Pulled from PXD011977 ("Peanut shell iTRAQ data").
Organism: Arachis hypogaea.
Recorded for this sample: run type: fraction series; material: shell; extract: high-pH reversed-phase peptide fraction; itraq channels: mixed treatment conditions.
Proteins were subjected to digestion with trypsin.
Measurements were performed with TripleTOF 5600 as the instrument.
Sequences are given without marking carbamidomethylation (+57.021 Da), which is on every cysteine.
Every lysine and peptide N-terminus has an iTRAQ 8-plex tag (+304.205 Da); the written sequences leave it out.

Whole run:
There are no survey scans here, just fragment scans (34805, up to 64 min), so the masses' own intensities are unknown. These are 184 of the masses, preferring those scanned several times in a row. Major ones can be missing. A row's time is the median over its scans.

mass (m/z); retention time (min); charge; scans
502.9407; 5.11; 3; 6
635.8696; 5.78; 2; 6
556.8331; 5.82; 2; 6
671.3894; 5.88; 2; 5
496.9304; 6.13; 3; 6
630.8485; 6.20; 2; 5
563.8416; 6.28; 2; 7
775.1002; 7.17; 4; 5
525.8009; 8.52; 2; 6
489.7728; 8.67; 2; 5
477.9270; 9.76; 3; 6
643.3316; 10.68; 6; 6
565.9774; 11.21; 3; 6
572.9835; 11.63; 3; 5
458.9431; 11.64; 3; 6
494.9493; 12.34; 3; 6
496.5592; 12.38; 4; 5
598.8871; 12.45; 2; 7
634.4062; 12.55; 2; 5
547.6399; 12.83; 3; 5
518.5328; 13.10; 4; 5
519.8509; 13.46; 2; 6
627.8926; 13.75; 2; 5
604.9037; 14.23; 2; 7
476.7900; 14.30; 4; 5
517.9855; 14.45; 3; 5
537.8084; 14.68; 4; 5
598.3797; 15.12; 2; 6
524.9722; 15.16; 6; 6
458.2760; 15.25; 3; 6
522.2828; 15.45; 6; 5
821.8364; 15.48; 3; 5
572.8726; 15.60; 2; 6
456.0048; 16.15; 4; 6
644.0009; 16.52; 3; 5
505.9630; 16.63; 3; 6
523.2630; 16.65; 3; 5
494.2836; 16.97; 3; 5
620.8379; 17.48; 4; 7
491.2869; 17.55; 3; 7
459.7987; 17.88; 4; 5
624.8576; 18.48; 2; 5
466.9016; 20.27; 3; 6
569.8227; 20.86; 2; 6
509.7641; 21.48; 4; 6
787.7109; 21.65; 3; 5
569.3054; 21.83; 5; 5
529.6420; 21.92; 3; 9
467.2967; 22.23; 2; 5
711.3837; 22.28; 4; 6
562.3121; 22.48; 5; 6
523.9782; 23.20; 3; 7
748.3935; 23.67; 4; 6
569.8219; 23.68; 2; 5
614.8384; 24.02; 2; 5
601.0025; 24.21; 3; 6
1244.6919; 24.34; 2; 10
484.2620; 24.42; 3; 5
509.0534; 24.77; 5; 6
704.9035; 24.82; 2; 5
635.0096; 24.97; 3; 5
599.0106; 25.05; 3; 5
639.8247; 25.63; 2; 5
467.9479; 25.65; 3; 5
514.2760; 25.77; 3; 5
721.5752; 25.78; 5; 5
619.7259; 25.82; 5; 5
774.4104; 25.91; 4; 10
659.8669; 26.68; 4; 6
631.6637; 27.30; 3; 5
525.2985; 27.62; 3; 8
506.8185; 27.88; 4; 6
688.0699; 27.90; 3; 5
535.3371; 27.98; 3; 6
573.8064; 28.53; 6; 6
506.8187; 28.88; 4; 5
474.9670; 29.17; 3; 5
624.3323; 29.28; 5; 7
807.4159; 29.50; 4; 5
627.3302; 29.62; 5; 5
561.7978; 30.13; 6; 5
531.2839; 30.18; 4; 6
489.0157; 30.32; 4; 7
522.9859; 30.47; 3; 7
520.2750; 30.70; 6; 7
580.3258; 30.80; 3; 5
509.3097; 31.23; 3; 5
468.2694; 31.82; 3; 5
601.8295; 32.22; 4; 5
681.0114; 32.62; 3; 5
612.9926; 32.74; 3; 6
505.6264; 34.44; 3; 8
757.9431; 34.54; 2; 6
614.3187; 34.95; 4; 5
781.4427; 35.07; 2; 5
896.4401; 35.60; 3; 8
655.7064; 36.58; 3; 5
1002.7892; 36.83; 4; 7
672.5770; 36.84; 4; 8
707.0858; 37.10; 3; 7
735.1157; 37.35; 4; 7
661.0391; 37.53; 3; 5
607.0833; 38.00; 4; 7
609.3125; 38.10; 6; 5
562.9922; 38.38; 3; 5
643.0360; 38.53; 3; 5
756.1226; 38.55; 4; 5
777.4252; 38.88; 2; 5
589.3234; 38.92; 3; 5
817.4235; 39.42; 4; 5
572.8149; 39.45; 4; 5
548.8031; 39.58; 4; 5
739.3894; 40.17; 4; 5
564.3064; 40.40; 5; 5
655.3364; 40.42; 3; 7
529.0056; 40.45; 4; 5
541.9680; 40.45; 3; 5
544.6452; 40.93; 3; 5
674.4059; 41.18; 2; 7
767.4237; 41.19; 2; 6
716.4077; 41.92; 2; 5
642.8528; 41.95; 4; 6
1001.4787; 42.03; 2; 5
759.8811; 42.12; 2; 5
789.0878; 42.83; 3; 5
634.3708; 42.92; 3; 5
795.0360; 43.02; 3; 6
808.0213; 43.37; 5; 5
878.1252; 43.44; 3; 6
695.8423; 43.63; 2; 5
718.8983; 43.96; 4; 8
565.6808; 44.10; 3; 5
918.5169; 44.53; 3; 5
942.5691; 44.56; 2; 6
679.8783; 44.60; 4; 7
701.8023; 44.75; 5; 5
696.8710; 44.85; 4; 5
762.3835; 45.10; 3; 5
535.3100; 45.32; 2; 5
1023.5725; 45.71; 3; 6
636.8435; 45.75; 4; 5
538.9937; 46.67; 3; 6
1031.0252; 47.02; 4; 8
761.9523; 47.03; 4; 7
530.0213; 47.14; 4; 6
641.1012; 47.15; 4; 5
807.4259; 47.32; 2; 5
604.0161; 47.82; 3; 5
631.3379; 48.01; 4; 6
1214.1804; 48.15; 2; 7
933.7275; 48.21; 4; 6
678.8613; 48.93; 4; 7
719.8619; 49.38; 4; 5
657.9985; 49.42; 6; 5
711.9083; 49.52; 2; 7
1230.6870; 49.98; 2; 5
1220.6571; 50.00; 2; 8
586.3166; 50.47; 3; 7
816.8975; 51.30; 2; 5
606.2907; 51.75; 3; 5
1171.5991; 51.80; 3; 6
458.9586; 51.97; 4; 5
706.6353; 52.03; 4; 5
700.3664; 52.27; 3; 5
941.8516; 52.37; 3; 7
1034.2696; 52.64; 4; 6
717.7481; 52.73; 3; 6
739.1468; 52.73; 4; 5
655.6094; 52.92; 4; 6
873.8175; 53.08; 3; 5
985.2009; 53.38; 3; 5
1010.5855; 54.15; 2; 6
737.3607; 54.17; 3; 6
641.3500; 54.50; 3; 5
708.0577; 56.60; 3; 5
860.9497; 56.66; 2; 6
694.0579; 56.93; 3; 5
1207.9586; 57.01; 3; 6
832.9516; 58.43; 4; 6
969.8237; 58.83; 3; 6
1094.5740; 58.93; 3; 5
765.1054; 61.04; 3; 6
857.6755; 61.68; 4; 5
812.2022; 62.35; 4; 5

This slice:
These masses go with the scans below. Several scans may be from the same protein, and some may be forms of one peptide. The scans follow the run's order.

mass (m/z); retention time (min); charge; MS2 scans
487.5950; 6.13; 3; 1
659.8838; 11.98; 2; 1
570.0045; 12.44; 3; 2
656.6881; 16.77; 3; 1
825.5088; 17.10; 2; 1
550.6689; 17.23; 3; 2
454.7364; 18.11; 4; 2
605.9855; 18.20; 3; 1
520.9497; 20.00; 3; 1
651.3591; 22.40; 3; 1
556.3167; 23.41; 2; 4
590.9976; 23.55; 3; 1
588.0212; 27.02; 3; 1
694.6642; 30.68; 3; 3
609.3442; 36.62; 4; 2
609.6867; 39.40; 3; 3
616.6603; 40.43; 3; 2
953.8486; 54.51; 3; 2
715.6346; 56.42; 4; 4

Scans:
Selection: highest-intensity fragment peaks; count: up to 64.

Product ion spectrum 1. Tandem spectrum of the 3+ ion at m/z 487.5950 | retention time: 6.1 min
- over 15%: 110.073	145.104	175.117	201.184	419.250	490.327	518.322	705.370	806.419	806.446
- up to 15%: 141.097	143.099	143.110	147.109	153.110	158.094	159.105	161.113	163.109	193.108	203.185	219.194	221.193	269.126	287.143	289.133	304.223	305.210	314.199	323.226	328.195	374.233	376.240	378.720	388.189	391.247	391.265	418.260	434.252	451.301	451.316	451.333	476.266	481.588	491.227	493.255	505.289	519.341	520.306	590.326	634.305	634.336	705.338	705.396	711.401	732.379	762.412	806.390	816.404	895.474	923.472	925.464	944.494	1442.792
What each peak is:
175.117,y1 +R
634.336,y5
705.370,y6 +A
806.419,y7 +T
419.250,b1 +N
518.322,b2 +V
328.195,b3²⁺ +H
378.720,b4²⁺ +T
158.094,y1-NH3
289.133,y2-NH3
925.464,y8-H2O
391.265,a1
490.327,a2
110.073,imm H
305.210,tag ion
Suggested sequence: NVHTANTLMR
Confidence: 99%
Protein: aldehyde dehydrogenase (NAD(+)) (Ahy_B01g054897, A0A445AUI1)

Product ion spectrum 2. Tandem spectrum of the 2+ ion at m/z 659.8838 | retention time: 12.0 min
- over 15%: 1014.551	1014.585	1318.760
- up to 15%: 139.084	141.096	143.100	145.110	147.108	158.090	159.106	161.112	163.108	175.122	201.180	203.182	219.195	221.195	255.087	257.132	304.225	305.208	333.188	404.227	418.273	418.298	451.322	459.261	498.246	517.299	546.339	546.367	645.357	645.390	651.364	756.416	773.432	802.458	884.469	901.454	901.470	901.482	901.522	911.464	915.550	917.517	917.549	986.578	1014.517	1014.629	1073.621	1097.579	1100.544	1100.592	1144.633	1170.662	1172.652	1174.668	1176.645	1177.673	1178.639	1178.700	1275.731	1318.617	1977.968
What each peak is:
333.188,y3 +SAR
404.227,y4 +A
517.299,y5 +I
645.357,y6 +Q
773.432,y7 +Q
901.482,y8 +Q
418.298,b1 +L
802.458,b4 +QQQ
915.550,b5 +I
986.578,b6 +A
1073.621,b7 +S
158.090,y1-NH3
884.469,y8-NH3
Suggested sequence: LQQQIASAR
Confidence: 99%
Protein: Mg-protoporphyrin IX chelatase (Ahy_A03g011472, A0A445DQT9)

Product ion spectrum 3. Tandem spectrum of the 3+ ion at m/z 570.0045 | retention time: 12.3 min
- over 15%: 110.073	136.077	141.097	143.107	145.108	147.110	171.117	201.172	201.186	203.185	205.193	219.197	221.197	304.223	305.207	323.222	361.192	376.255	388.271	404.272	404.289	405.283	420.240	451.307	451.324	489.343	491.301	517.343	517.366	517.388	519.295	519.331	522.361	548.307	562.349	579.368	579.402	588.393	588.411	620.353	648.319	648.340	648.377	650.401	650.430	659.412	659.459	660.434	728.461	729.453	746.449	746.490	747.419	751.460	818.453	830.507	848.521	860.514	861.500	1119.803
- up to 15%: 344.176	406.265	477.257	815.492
What each peak is:
451.324,y1 +K
579.368,y2 +Q
650.401,y3 +A
751.460,y4 +T
848.521,y5 +P
404.289,b1 +V
517.366,b2 +L
588.393,b3 +A
860.514,b6 +ASN
562.349,y2-NH3
830.507,y5-H2O
728.461,b5-H2O
Suggested sequence: VLAASNPTAQK
Confidence: 99%
Protein: RRM domain-containing protein (Ahy_A09g045031, A0A445BLD0)

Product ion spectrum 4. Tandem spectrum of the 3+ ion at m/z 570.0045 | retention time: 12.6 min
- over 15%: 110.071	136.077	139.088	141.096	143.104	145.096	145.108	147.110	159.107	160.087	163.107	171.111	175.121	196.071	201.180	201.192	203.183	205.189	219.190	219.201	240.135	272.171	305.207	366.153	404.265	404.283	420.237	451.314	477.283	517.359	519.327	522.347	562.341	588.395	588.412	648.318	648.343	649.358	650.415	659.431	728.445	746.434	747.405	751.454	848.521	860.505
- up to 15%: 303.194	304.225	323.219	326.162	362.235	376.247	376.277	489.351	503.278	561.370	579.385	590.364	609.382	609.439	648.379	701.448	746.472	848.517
The same precursor as scan 3 and at about the same time. Shared peaks include scan 3's b1, b2, b3, b6, y1, y3, y4 and y5.
What each peak is:
451.314,y1 +K
579.385,y2 +Q
650.415,y3 +A
751.454,y4 +T
848.517,y5 +P
404.283,b1 +V
517.359,b2 +L
588.395,b3 +A
659.431,b4 +A
746.472,b5 +S
860.505,b6 +N
562.341,y2-NH3
728.445,b5-H2O
376.277,a1
Suggested sequence: VLAASNPTAQK
Confidence: 99%
Protein: RRM domain-containing protein (Ahy_A09g045031, A0A445BLD0)

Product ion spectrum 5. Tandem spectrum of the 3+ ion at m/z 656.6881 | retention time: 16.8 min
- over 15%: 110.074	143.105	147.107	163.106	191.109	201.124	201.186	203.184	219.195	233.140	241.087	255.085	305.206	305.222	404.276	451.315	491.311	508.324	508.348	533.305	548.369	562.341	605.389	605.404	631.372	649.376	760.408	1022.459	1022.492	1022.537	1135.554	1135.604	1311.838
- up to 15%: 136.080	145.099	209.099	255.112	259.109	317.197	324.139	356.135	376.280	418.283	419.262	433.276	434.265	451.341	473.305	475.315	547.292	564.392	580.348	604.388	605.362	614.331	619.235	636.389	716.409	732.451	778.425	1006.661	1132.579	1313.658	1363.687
What each peak is:
451.315,y1 +K
508.348,y2 +G
605.389,y3 +P
404.276,b1 +V
491.311,b2 +S
562.341,b3 +A
649.376,b4 +S
778.425,b5 +E
1022.492,b7 +ED
1363.687,b10 +IVE
473.305,b2-H2O
631.372,b4-H2O
760.408,b5-H2O
376.280,a1
Suggested sequence: VSASEEDIVEPGK
Confidence: 99%
Protein: a variant or close relative of Splicing factor 3A subunit 1 (Ahy_A09g042150, A0A445BEY0)

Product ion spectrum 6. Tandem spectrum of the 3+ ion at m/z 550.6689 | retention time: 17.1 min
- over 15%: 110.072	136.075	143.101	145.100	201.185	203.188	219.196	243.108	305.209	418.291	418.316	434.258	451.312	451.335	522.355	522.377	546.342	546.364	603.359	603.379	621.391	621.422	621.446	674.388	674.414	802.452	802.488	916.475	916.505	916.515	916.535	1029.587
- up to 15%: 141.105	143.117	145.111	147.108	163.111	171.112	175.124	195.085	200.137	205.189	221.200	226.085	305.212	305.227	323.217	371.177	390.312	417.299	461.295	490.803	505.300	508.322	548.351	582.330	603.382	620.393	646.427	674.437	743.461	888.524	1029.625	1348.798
What each peak is:
451.312,y1 +K
522.355,y2 +A
621.422,y3 +V
418.291,b1 +I
546.364,b2 +Q
603.379,b3 +G
674.414,b4 +A
802.488,b5 +Q
916.515,b6 +N
1029.587,b7 +I
888.524,a6
305.212,tag ion
Suggested sequence: IQGAQNIVAK
Confidence: 99%
Protein: histidine kinase (Ahy_A03g010155, A0A445DLE0)

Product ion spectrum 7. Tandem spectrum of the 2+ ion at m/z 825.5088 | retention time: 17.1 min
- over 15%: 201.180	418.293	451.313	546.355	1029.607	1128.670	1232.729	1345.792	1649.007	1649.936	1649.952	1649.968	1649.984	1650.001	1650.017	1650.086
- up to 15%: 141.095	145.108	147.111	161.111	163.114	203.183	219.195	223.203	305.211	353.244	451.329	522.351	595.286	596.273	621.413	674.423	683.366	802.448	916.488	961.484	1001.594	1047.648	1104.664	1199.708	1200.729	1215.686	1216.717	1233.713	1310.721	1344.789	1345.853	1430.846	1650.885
The same neutral mass as scan 6, at another charge and at about the same time. Shared peaks include that scan's b1, b2, b4, b7, y1, y2 and y3.
What each peak is:
451.313,y1 +K
522.351,y2 +A
621.413,y3 +V
1047.648,y7
1104.664,y8 +G
1232.729,y9 +Q
418.293,b1 +I
546.355,b2 +Q
674.423,b4 +GA
1029.607,b7 +QNI
1128.670,b8 +V
1199.708,b9 +A
1215.686,y9-NH3
1650.017,prec
305.211,tag ion
Suggested sequence: IQGAQNIVAK
Confidence: 99%
Protein: histidine kinase (Ahy_A03g010155, A0A445DLE0)

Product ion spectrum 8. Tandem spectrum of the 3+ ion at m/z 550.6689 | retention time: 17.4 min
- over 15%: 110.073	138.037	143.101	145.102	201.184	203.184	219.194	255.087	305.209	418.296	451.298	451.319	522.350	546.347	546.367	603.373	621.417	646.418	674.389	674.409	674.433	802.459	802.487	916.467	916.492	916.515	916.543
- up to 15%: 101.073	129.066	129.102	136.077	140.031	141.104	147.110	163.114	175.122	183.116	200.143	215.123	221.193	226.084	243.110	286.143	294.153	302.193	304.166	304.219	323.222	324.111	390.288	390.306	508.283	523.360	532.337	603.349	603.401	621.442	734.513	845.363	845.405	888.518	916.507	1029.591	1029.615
Same precursor as scan 6 and at about the same time. Recurring here: that scan's b1, b3, b4, b6, b7, y1, y2 and y3.
What each peak is:
451.319,y1 +K
522.350,y2 +A
621.417,y3 +V
734.513,y4 +I
418.296,b1 +I
546.347,b2 +Q
603.373,b3 +G
674.409,b4 +A
802.459,b5 +Q
916.515,b6 +N
1029.591,b7 +I
390.306,a1
646.418,a4
888.518,a6
129.066,int GA
305.209,tag ion
Suggested sequence: IQGAQNIVAK
Confidence: 99%
Protein: histidine kinase (Ahy_A03g010155, A0A445DLE0)

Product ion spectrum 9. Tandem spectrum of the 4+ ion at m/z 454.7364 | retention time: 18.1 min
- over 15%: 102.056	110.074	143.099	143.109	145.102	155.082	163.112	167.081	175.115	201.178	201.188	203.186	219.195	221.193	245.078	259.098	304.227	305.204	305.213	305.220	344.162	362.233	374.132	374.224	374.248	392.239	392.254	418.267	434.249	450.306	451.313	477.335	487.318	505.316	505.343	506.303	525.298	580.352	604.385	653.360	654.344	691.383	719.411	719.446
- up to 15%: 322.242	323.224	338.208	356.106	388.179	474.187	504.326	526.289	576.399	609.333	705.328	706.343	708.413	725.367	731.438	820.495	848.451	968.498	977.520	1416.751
What each peak is:
451.313,y1 +K
580.352,y2 +E
708.413,y3 +Q
968.498,y5 +EM
392.239,b1 +S
505.316,b2 +L
604.385,b3 +V
719.411,b4 +D
848.451,b5 +E
977.520,b6 +E
691.383,y3-NH3
487.318,b2-H2O
477.335,a2
576.399,a3
Suggested sequence: SLVDEEMQEK
Confidence: 99%
Protein: Isopenicillin N synthase-like Fe(2+) 2OG dioxygenase domain-containing protein (Ahy_A08g040688, A0A445BZZ1)

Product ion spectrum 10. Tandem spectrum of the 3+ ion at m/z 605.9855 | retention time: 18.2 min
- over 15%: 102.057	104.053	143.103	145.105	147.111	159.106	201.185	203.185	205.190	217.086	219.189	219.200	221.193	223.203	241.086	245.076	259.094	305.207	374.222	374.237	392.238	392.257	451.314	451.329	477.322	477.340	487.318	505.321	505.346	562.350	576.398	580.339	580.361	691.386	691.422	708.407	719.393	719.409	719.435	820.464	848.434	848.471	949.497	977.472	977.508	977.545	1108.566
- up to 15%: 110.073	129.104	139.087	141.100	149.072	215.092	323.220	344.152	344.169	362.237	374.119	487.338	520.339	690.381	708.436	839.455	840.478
The same neutral mass as scan 9, in a different charge state and at about the same time. Recurring here: scan 9's b1, b2, b5, b6, y1, y2 and y3.
What each peak is:
451.314,y1 +K
580.361,y2 +E
708.407,y3 +Q
839.455,y4 +M
392.238,b1 +S
505.321,b2 +L
719.435,b4 +VD
848.471,b5 +E
977.508,b6 +E
1108.566,b7 +M
562.350,y2-H2O
691.386,y3-NH3
487.318,b2-H2O
477.340,a2
576.398,a3
691.422,a4
820.464,a5
374.119,int DEE
104.053,imm M
Suggested sequence: SLVDEEMQEK
Confidence: 99%
Protein: Isopenicillin N synthase-like Fe(2+) 2OG dioxygenase domain-containing protein (Ahy_A08g040688, A0A445BZZ1)

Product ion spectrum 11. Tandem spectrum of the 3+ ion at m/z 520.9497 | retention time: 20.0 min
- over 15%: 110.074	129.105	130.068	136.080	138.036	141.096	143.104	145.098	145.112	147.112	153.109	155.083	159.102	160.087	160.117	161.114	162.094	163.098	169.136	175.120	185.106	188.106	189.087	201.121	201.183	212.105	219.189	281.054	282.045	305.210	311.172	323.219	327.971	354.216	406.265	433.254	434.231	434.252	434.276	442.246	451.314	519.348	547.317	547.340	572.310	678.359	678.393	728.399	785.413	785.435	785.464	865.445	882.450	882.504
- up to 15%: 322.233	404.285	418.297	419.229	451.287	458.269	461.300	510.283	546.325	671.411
What each peak is:
175.120,y1 +R
458.269,y4 +SPV
572.310,y5 +N
728.399,y7 +GV
785.435,y8 +G
434.252,b1 +E
547.340,b2 +L
678.393,b3 +M
354.216,y3-NH3
865.445,y9-NH3
406.265,a1
519.348,a2
311.172,int PGGV
305.210,tag ion
Suggested sequence: ELMPGGVNSPVR selected as M+1
Confidence: 99%
Protein: glutamate-1-semialdehyde 2,1-aminomutase (Ahy_A03g016588, A0A445E3R9)

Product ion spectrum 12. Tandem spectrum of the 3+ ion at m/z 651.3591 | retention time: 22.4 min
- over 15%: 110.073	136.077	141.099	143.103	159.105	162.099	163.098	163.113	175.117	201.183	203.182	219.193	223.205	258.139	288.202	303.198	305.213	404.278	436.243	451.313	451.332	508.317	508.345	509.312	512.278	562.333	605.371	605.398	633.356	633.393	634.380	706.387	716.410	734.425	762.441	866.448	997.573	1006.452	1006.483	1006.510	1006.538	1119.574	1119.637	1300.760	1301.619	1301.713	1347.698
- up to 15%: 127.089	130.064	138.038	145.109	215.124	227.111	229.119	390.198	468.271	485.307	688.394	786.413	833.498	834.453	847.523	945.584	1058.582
What each peak is:
451.313,y1 +K
508.345,y2 +G
605.398,y3 +P
303.198,y3²⁺
734.425,y4 +E
833.498,y5 +V
404.278,b1 +V
633.393,b4 +SAA
762.441,b5 +E
1006.510,b7 +ED
1119.574,b8 +I
1347.698,b10 +VE
1301.713,y9-H2O
305.213,tag ion
Suggested sequence: VSAAEEDIVEPGK
Confidence: 99%
Protein: Splicing factor 3A subunit 1 (Ahy_A09g042150, A0A445BEY0)

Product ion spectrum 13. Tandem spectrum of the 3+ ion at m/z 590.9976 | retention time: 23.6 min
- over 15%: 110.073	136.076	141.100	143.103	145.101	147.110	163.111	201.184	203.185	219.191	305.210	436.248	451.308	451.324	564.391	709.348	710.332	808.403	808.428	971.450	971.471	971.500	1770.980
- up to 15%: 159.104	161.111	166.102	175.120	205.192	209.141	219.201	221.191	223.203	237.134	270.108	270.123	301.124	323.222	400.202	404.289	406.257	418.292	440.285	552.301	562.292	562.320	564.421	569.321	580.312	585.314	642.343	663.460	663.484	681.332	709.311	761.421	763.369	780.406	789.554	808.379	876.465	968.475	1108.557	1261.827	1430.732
What each peak is:
451.324,y1 +K
663.460,y3 +VL
436.248,b1 +M
580.312,b3 +GS
709.348,b4 +E
808.428,b5 +V
971.471,b6 +Y
1108.557,b7 +H
562.292,b3-H2O
552.301,a3
400.202,int VYH
110.073,imm H
136.076,imm Y
Suggested sequence: MGSEVYHVLK
Confidence: 99%
Protein: phosphopyruvate hydratase (Ahy_B10g105156, A0A444X7E6)

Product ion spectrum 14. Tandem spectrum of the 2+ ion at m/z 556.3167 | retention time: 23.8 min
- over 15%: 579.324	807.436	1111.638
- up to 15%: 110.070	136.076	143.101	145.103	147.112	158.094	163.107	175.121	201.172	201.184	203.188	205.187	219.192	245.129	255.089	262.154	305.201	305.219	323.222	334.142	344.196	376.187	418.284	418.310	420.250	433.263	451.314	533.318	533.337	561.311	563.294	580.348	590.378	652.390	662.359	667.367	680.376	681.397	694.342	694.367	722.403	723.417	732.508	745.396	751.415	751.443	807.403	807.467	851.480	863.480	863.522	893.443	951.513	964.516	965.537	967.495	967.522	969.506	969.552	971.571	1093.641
What each peak is:
175.121,y1 +R
262.154,y2 +S
579.324,y5 +FAV
694.342,y6 +D
533.318,b2 +LD
751.443,b4 +FA
158.094,y1-NH3
245.129,y2-NH3
344.196,y3-NH3
561.311,y5-H2O
652.390,a3
334.142,int DFA
Suggested sequence: LDFAVSR
Confidence: 95%
Protein: Ferredoxin--NADP reductase, chloroplastic (Ahy_A01g003976, A0A445EUV7)

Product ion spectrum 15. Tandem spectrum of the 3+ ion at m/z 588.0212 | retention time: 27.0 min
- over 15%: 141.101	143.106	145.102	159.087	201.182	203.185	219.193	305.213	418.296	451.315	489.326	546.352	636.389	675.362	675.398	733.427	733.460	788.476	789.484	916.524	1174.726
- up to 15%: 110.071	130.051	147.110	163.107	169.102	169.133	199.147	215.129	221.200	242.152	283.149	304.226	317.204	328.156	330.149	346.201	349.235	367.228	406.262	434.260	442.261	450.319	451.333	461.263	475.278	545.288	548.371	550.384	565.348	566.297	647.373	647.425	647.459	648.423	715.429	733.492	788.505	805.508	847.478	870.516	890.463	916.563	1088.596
What each peak is:
451.315,y1 +K
565.348,y2 +N
636.389,y3 +A
733.460,y4 +P
367.228,y4²⁺
418.296,b1 +I
489.326,b2 +A
546.352,b3 +G
675.398,b4 +E
788.476,b5 +I
916.524,b6 +Q
305.213,tag ion
Suggested sequence: IAGEIQLPANK
Confidence: 99%
Protein: Splicing factor 3A subunit 1 (Ahy_A09g042150, A0A445BEY0)

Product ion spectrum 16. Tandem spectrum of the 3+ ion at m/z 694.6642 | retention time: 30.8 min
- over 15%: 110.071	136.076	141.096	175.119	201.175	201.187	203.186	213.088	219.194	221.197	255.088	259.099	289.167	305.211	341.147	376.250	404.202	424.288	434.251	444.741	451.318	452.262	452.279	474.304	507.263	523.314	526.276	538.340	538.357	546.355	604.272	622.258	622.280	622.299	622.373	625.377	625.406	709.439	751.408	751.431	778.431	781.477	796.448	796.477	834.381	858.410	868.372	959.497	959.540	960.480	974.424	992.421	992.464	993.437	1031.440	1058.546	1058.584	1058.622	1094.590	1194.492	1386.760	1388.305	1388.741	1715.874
What each peak is:
175.119,y1 +R
289.167,y2 +N
868.372,y7
1031.440,y8 +Y
1194.492,y9 +Y
376.250,b1 +A
523.314,b2 +F
751.431,b4 +VE
444.741,b5²⁺ +H
526.276,b6²⁺ +Y
110.071,imm H
136.076,imm Y
305.211,tag ion
Suggested sequence: AFVEHYYTTFDN(deam)NR
Confidence: 90%
Could also be: AFVEHYYTTFDNN(deam)R (prob. 5%)
Same sequence; the site is what is uncertain.
Protein: histidine kinase (Ahy_A03g010155, A0A445DLE0)

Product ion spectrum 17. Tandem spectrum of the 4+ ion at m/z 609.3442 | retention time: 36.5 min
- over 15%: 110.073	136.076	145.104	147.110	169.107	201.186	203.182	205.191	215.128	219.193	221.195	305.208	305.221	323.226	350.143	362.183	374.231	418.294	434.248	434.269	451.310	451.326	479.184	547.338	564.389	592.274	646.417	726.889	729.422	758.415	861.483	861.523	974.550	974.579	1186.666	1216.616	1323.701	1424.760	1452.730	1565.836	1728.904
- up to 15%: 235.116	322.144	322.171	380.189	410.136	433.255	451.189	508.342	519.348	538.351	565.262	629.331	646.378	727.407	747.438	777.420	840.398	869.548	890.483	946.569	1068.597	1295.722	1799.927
What each peak is:
451.326,y1 +K
869.548,y5
434.248,b1 +E
547.338,b2 +I
646.417,b3 +V
861.483,b5 +TN
974.579,b6 +I
1186.666,b8 +PD
1323.701,b9 +H
726.889,b10²⁺ +E
1565.836,b11 +I
1728.904,b12 +Y
1799.927,b13 +A
519.348,a2
1295.722,a9
350.143,int PDH
362.183,int HEI-H2O
380.189,int HEI
479.184,int PDHE
592.274,int PDHEI
110.073,imm H
136.076,imm Y
Suggested sequence: EIVTNIPDHEIYAALK
Confidence: 99%
Protein: GBF-interacting protein 1 N-terminal domain-containing protein (Ahy_B03g061645, A0A444ZRL1)

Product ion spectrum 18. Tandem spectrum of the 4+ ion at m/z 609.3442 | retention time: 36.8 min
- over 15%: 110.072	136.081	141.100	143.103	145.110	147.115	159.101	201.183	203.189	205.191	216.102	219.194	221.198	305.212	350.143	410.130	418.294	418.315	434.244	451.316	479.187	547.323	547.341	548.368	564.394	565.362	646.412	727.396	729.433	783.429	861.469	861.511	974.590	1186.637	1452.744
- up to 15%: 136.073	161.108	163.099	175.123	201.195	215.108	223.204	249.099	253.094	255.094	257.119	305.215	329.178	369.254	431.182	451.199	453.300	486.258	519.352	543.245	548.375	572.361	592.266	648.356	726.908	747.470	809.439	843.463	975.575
Same precursor as scan 17 and at about the same time. Shared peaks include scan 17's b2, b3, b6 and y1.
What each peak is:
451.316,y1 +K
564.394,y2 +L
547.341,b2 +EI
646.412,b3 +V
747.470,b4 +T
861.511,b5 +N
974.590,b6 +I
1452.744,b10
783.429,b11²⁺ +I
547.323,y7-H2O²⁺
729.433,b4-H2O
519.352,a2
479.187,int PDHE
110.072,imm H
136.073,imm Y
305.215,tag ion
Suggested sequence: EIVTNIPDHEIYAALK
Confidence: 99%
Protein: GBF-interacting protein 1 N-terminal domain-containing protein (Ahy_B03g061645, A0A444ZRL1)

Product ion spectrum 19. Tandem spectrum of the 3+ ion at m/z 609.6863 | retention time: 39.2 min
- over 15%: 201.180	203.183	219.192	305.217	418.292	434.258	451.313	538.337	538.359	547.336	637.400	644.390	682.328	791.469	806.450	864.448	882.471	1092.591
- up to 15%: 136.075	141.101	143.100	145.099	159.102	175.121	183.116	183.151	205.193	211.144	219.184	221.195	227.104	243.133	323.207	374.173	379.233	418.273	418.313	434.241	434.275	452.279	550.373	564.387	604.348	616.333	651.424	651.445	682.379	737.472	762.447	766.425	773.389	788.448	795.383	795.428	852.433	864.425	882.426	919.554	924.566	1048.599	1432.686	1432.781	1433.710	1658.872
What each peak is:
451.313,y1 +K
538.359,y2 +S
651.424,y3 +L
434.258,b1 +E
547.336,b2 +L
806.450,b5 +STA
919.554,b6 +L
1048.599,b7 +E
788.448,b5-H2O
Suggested sequence: ELSTALEQLSK
Confidence: 95%
Protein: Putative aminopyrimidine aminohydrolase (Ahy_B09g096916, A0A444XMZ6)

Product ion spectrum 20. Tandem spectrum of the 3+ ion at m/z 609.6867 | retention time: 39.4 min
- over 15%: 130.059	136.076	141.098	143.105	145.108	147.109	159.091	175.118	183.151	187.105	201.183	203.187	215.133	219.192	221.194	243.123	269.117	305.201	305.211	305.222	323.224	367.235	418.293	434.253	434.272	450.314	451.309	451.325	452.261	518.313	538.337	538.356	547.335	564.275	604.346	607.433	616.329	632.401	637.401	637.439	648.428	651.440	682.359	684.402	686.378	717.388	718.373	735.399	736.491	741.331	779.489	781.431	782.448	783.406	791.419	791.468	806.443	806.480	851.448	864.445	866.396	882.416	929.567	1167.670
Same precursor as scan 19 and at about the same time. The peaks in common include that scan's b1, b2, b5 and y2.
What each peak is:
451.325,y1 +K
538.356,y2 +S
651.440,y3 +L
779.489,y4 +Q
434.253,b1 +E
547.335,b2 +L
806.443,b5 +STA
305.211,tag ion
Suggested sequence: ELSTALEQLSK
Confidence: 90%
Protein: Putative aminopyrimidine aminohydrolase (Ahy_B09g096916, A0A444XMZ6)

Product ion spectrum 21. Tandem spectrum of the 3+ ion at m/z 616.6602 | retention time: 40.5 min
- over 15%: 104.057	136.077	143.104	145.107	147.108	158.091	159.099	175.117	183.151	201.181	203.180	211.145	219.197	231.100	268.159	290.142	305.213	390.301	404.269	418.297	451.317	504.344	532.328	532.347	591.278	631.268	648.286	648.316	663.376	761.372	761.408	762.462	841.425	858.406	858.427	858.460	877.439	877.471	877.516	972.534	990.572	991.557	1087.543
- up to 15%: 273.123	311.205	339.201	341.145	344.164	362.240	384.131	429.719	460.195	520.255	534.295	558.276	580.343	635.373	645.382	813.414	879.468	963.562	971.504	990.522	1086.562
What each peak is:
175.117,y1 +R
290.142,y2 +D
591.278,y5 +ATE
648.286,y6 +G
761.372,y7 +L
858.427,y8 +P
429.719,y8²⁺
971.504,y9 +L
1086.562,y10 +D
418.297,b1 +I
532.347,b2 +N
663.376,b3 +M
762.462,b4 +V
877.471,b5 +D
990.572,b6 +L
158.091,y1-NH3
273.123,y2-NH3
631.268,y6-NH3
645.382,b3-H2O
972.534,b6-H2O
390.301,a1
504.344,a2
635.373,a3
211.145,int LP
339.201,int PLGA
305.213,tag ion
Suggested sequence: INMVDLPLGATEDR
Confidence: 99%
Protein: Mg-protoporphyrin IX chelatase (Ahy_A03g011472, A0A445DQT9)

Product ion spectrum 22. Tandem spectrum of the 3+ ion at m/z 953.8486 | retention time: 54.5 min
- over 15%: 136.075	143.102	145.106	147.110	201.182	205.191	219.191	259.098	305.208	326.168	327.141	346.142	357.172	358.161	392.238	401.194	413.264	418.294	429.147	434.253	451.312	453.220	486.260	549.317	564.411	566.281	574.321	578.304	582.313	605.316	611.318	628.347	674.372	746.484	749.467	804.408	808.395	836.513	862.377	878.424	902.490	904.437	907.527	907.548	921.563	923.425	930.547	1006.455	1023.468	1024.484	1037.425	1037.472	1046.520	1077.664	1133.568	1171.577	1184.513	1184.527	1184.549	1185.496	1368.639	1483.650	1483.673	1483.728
What each peak is:
451.312,y1 +K
564.411,y2 +I
836.513,y5 +SGQ
907.548,y6 +A
1077.664,y8 +GL
392.238,b1 +S
578.304,b3 +GE
808.395,b5 +TE
923.425,b6 +D
1037.472,b7 +N
1184.527,b8 +F
1368.639,b10 +IA
1483.673,b11 +D
Suggested sequence: SGETEDNFIADLSVGLASGQIK
Confidence: 99%
Protein: phosphopyruvate hydratase (Ahy_B10g105156, A0A444X7E6)

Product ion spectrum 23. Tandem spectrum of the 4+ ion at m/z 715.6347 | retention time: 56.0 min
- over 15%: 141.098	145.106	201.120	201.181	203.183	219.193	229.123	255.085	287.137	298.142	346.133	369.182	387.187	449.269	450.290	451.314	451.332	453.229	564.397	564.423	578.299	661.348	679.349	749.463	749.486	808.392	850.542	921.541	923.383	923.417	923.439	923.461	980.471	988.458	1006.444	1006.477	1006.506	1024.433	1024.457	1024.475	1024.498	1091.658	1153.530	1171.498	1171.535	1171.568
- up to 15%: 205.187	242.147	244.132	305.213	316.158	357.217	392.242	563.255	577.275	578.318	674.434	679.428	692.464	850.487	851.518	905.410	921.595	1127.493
Same neutral mass as scan 22, at another charge. Shared peaks include that scan's b1, b3, b5, b6 and y1.
What each peak is:
451.314,y1 +K
564.397,y2 +I
692.464,y3 +Q
749.486,y4 +G
392.242,b1 +S
449.269,b2 +G
578.299,b3 +E
679.349,b4 +T
808.392,b5 +E
923.417,b6 +D
661.348,b4-H2O
905.410,b6-H2O
242.147,int GLA
387.187,int ADLS
Suggested sequence: SGETEDNFIADLSVGLASGQIK
Confidence: 90%
Protein: phosphopyruvate hydratase (Ahy_B10g105156, A0A444X7E6)

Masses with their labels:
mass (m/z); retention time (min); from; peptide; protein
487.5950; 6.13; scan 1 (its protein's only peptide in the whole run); NVHTANTLMR; aldehyde dehydrogenase (NAD(+)) (A0A445AUI1) (rests on one peptide)
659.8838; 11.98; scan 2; LQQQIASAR; Mg-protoporphyrin IX chelatase (A0A445DQT9)
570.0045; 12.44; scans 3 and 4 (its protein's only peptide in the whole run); VLAASNPTAQK; RRM domain-containing protein (A0A445BLD0) (rests on one peptide)
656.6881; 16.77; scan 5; VSASEEDIVEPGK; a variant or close relative of Splicing factor 3A subunit 1 (A0A445BEY0)
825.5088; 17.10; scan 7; IQGAQNIVAK; histidine kinase (A0A445DLE0)
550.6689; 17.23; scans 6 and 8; IQGAQNIVAK; histidine kinase (A0A445DLE0)
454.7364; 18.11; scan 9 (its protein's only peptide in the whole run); SLVDEEMQEK; Isopenicillin N synthase-like Fe(2+) 2OG dioxygenase domain-containing protein (A0A445BZZ1) (rests on one peptide)
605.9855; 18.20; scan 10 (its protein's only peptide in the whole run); SLVDEEMQEK; Isopenicillin N synthase-like Fe(2+) 2OG dioxygenase domain-containing protein (A0A445BZZ1) (rests on one peptide)
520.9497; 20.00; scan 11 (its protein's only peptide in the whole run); ELMPGGVNSPVR selected as M+1; glutamate-1-semialdehyde 2,1-aminomutase (A0A445E3R9) (rests on one peptide)
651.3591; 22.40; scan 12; VSAAEEDIVEPGK; Splicing factor 3A subunit 1 (A0A445BEY0)
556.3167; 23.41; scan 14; LDFAVSR; Ferredoxin--NADP reductase, chloroplastic (A0A445EUV7)
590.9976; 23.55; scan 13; MGSEVYHVLK; phosphopyruvate hydratase (A0A444X7E6)
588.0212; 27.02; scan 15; IAGEIQLPANK; Splicing factor 3A subunit 1 (A0A445BEY0)
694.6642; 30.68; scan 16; AFVEHYYTTFDN(deam)NR (site uncertain); histidine kinase (A0A445DLE0)
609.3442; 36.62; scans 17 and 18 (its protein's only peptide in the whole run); EIVTNIPDHEIYAALK; GBF-interacting protein 1 N-terminal domain-containing protein (A0A444ZRL1) (rests on one peptide)
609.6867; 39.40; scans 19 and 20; ELSTALEQLSK; Putative aminopyrimidine aminohydrolase (A0A444XMZ6)
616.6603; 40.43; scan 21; INMVDLPLGATEDR; Mg-protoporphyrin IX chelatase (A0A445DQT9)
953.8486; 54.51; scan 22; SGETEDNFIADLSVGLASGQIK; phosphopyruvate hydratase (A0A444X7E6)
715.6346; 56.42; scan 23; SGETEDNFIADLSVGLASGQIK; phosphopyruvate hydratase (A0A444X7E6)

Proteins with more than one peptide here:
- Scans 2 and 21: 2 peptides of Mg-protoporphyrin IX chelatase (Ahy_A03g011472, A0A445DQT9). These scans cover residues 532-545 and 680-688 of its 778 residues.
- Scans 5, 12 and 15: 3 peptides of Splicing factor 3A subunit 1 (Ahy_A09g042150, A0A445BEY0) or of its close relatives.
- Scans 6, 7, 8 and 16: 2 peptides of histidine kinase (Ahy_A03g010155, A0A445DLE0). These scans cover residues 1108-1121 and 1141-1150 of its 1375 residues.
- Scans 13, 22 and 23: 2 peptides of phosphopyruvate hydratase (Ahy_B10g105156, A0A444X7E6). These scans cover residues 242-251 and 433-454 of its 490 residues.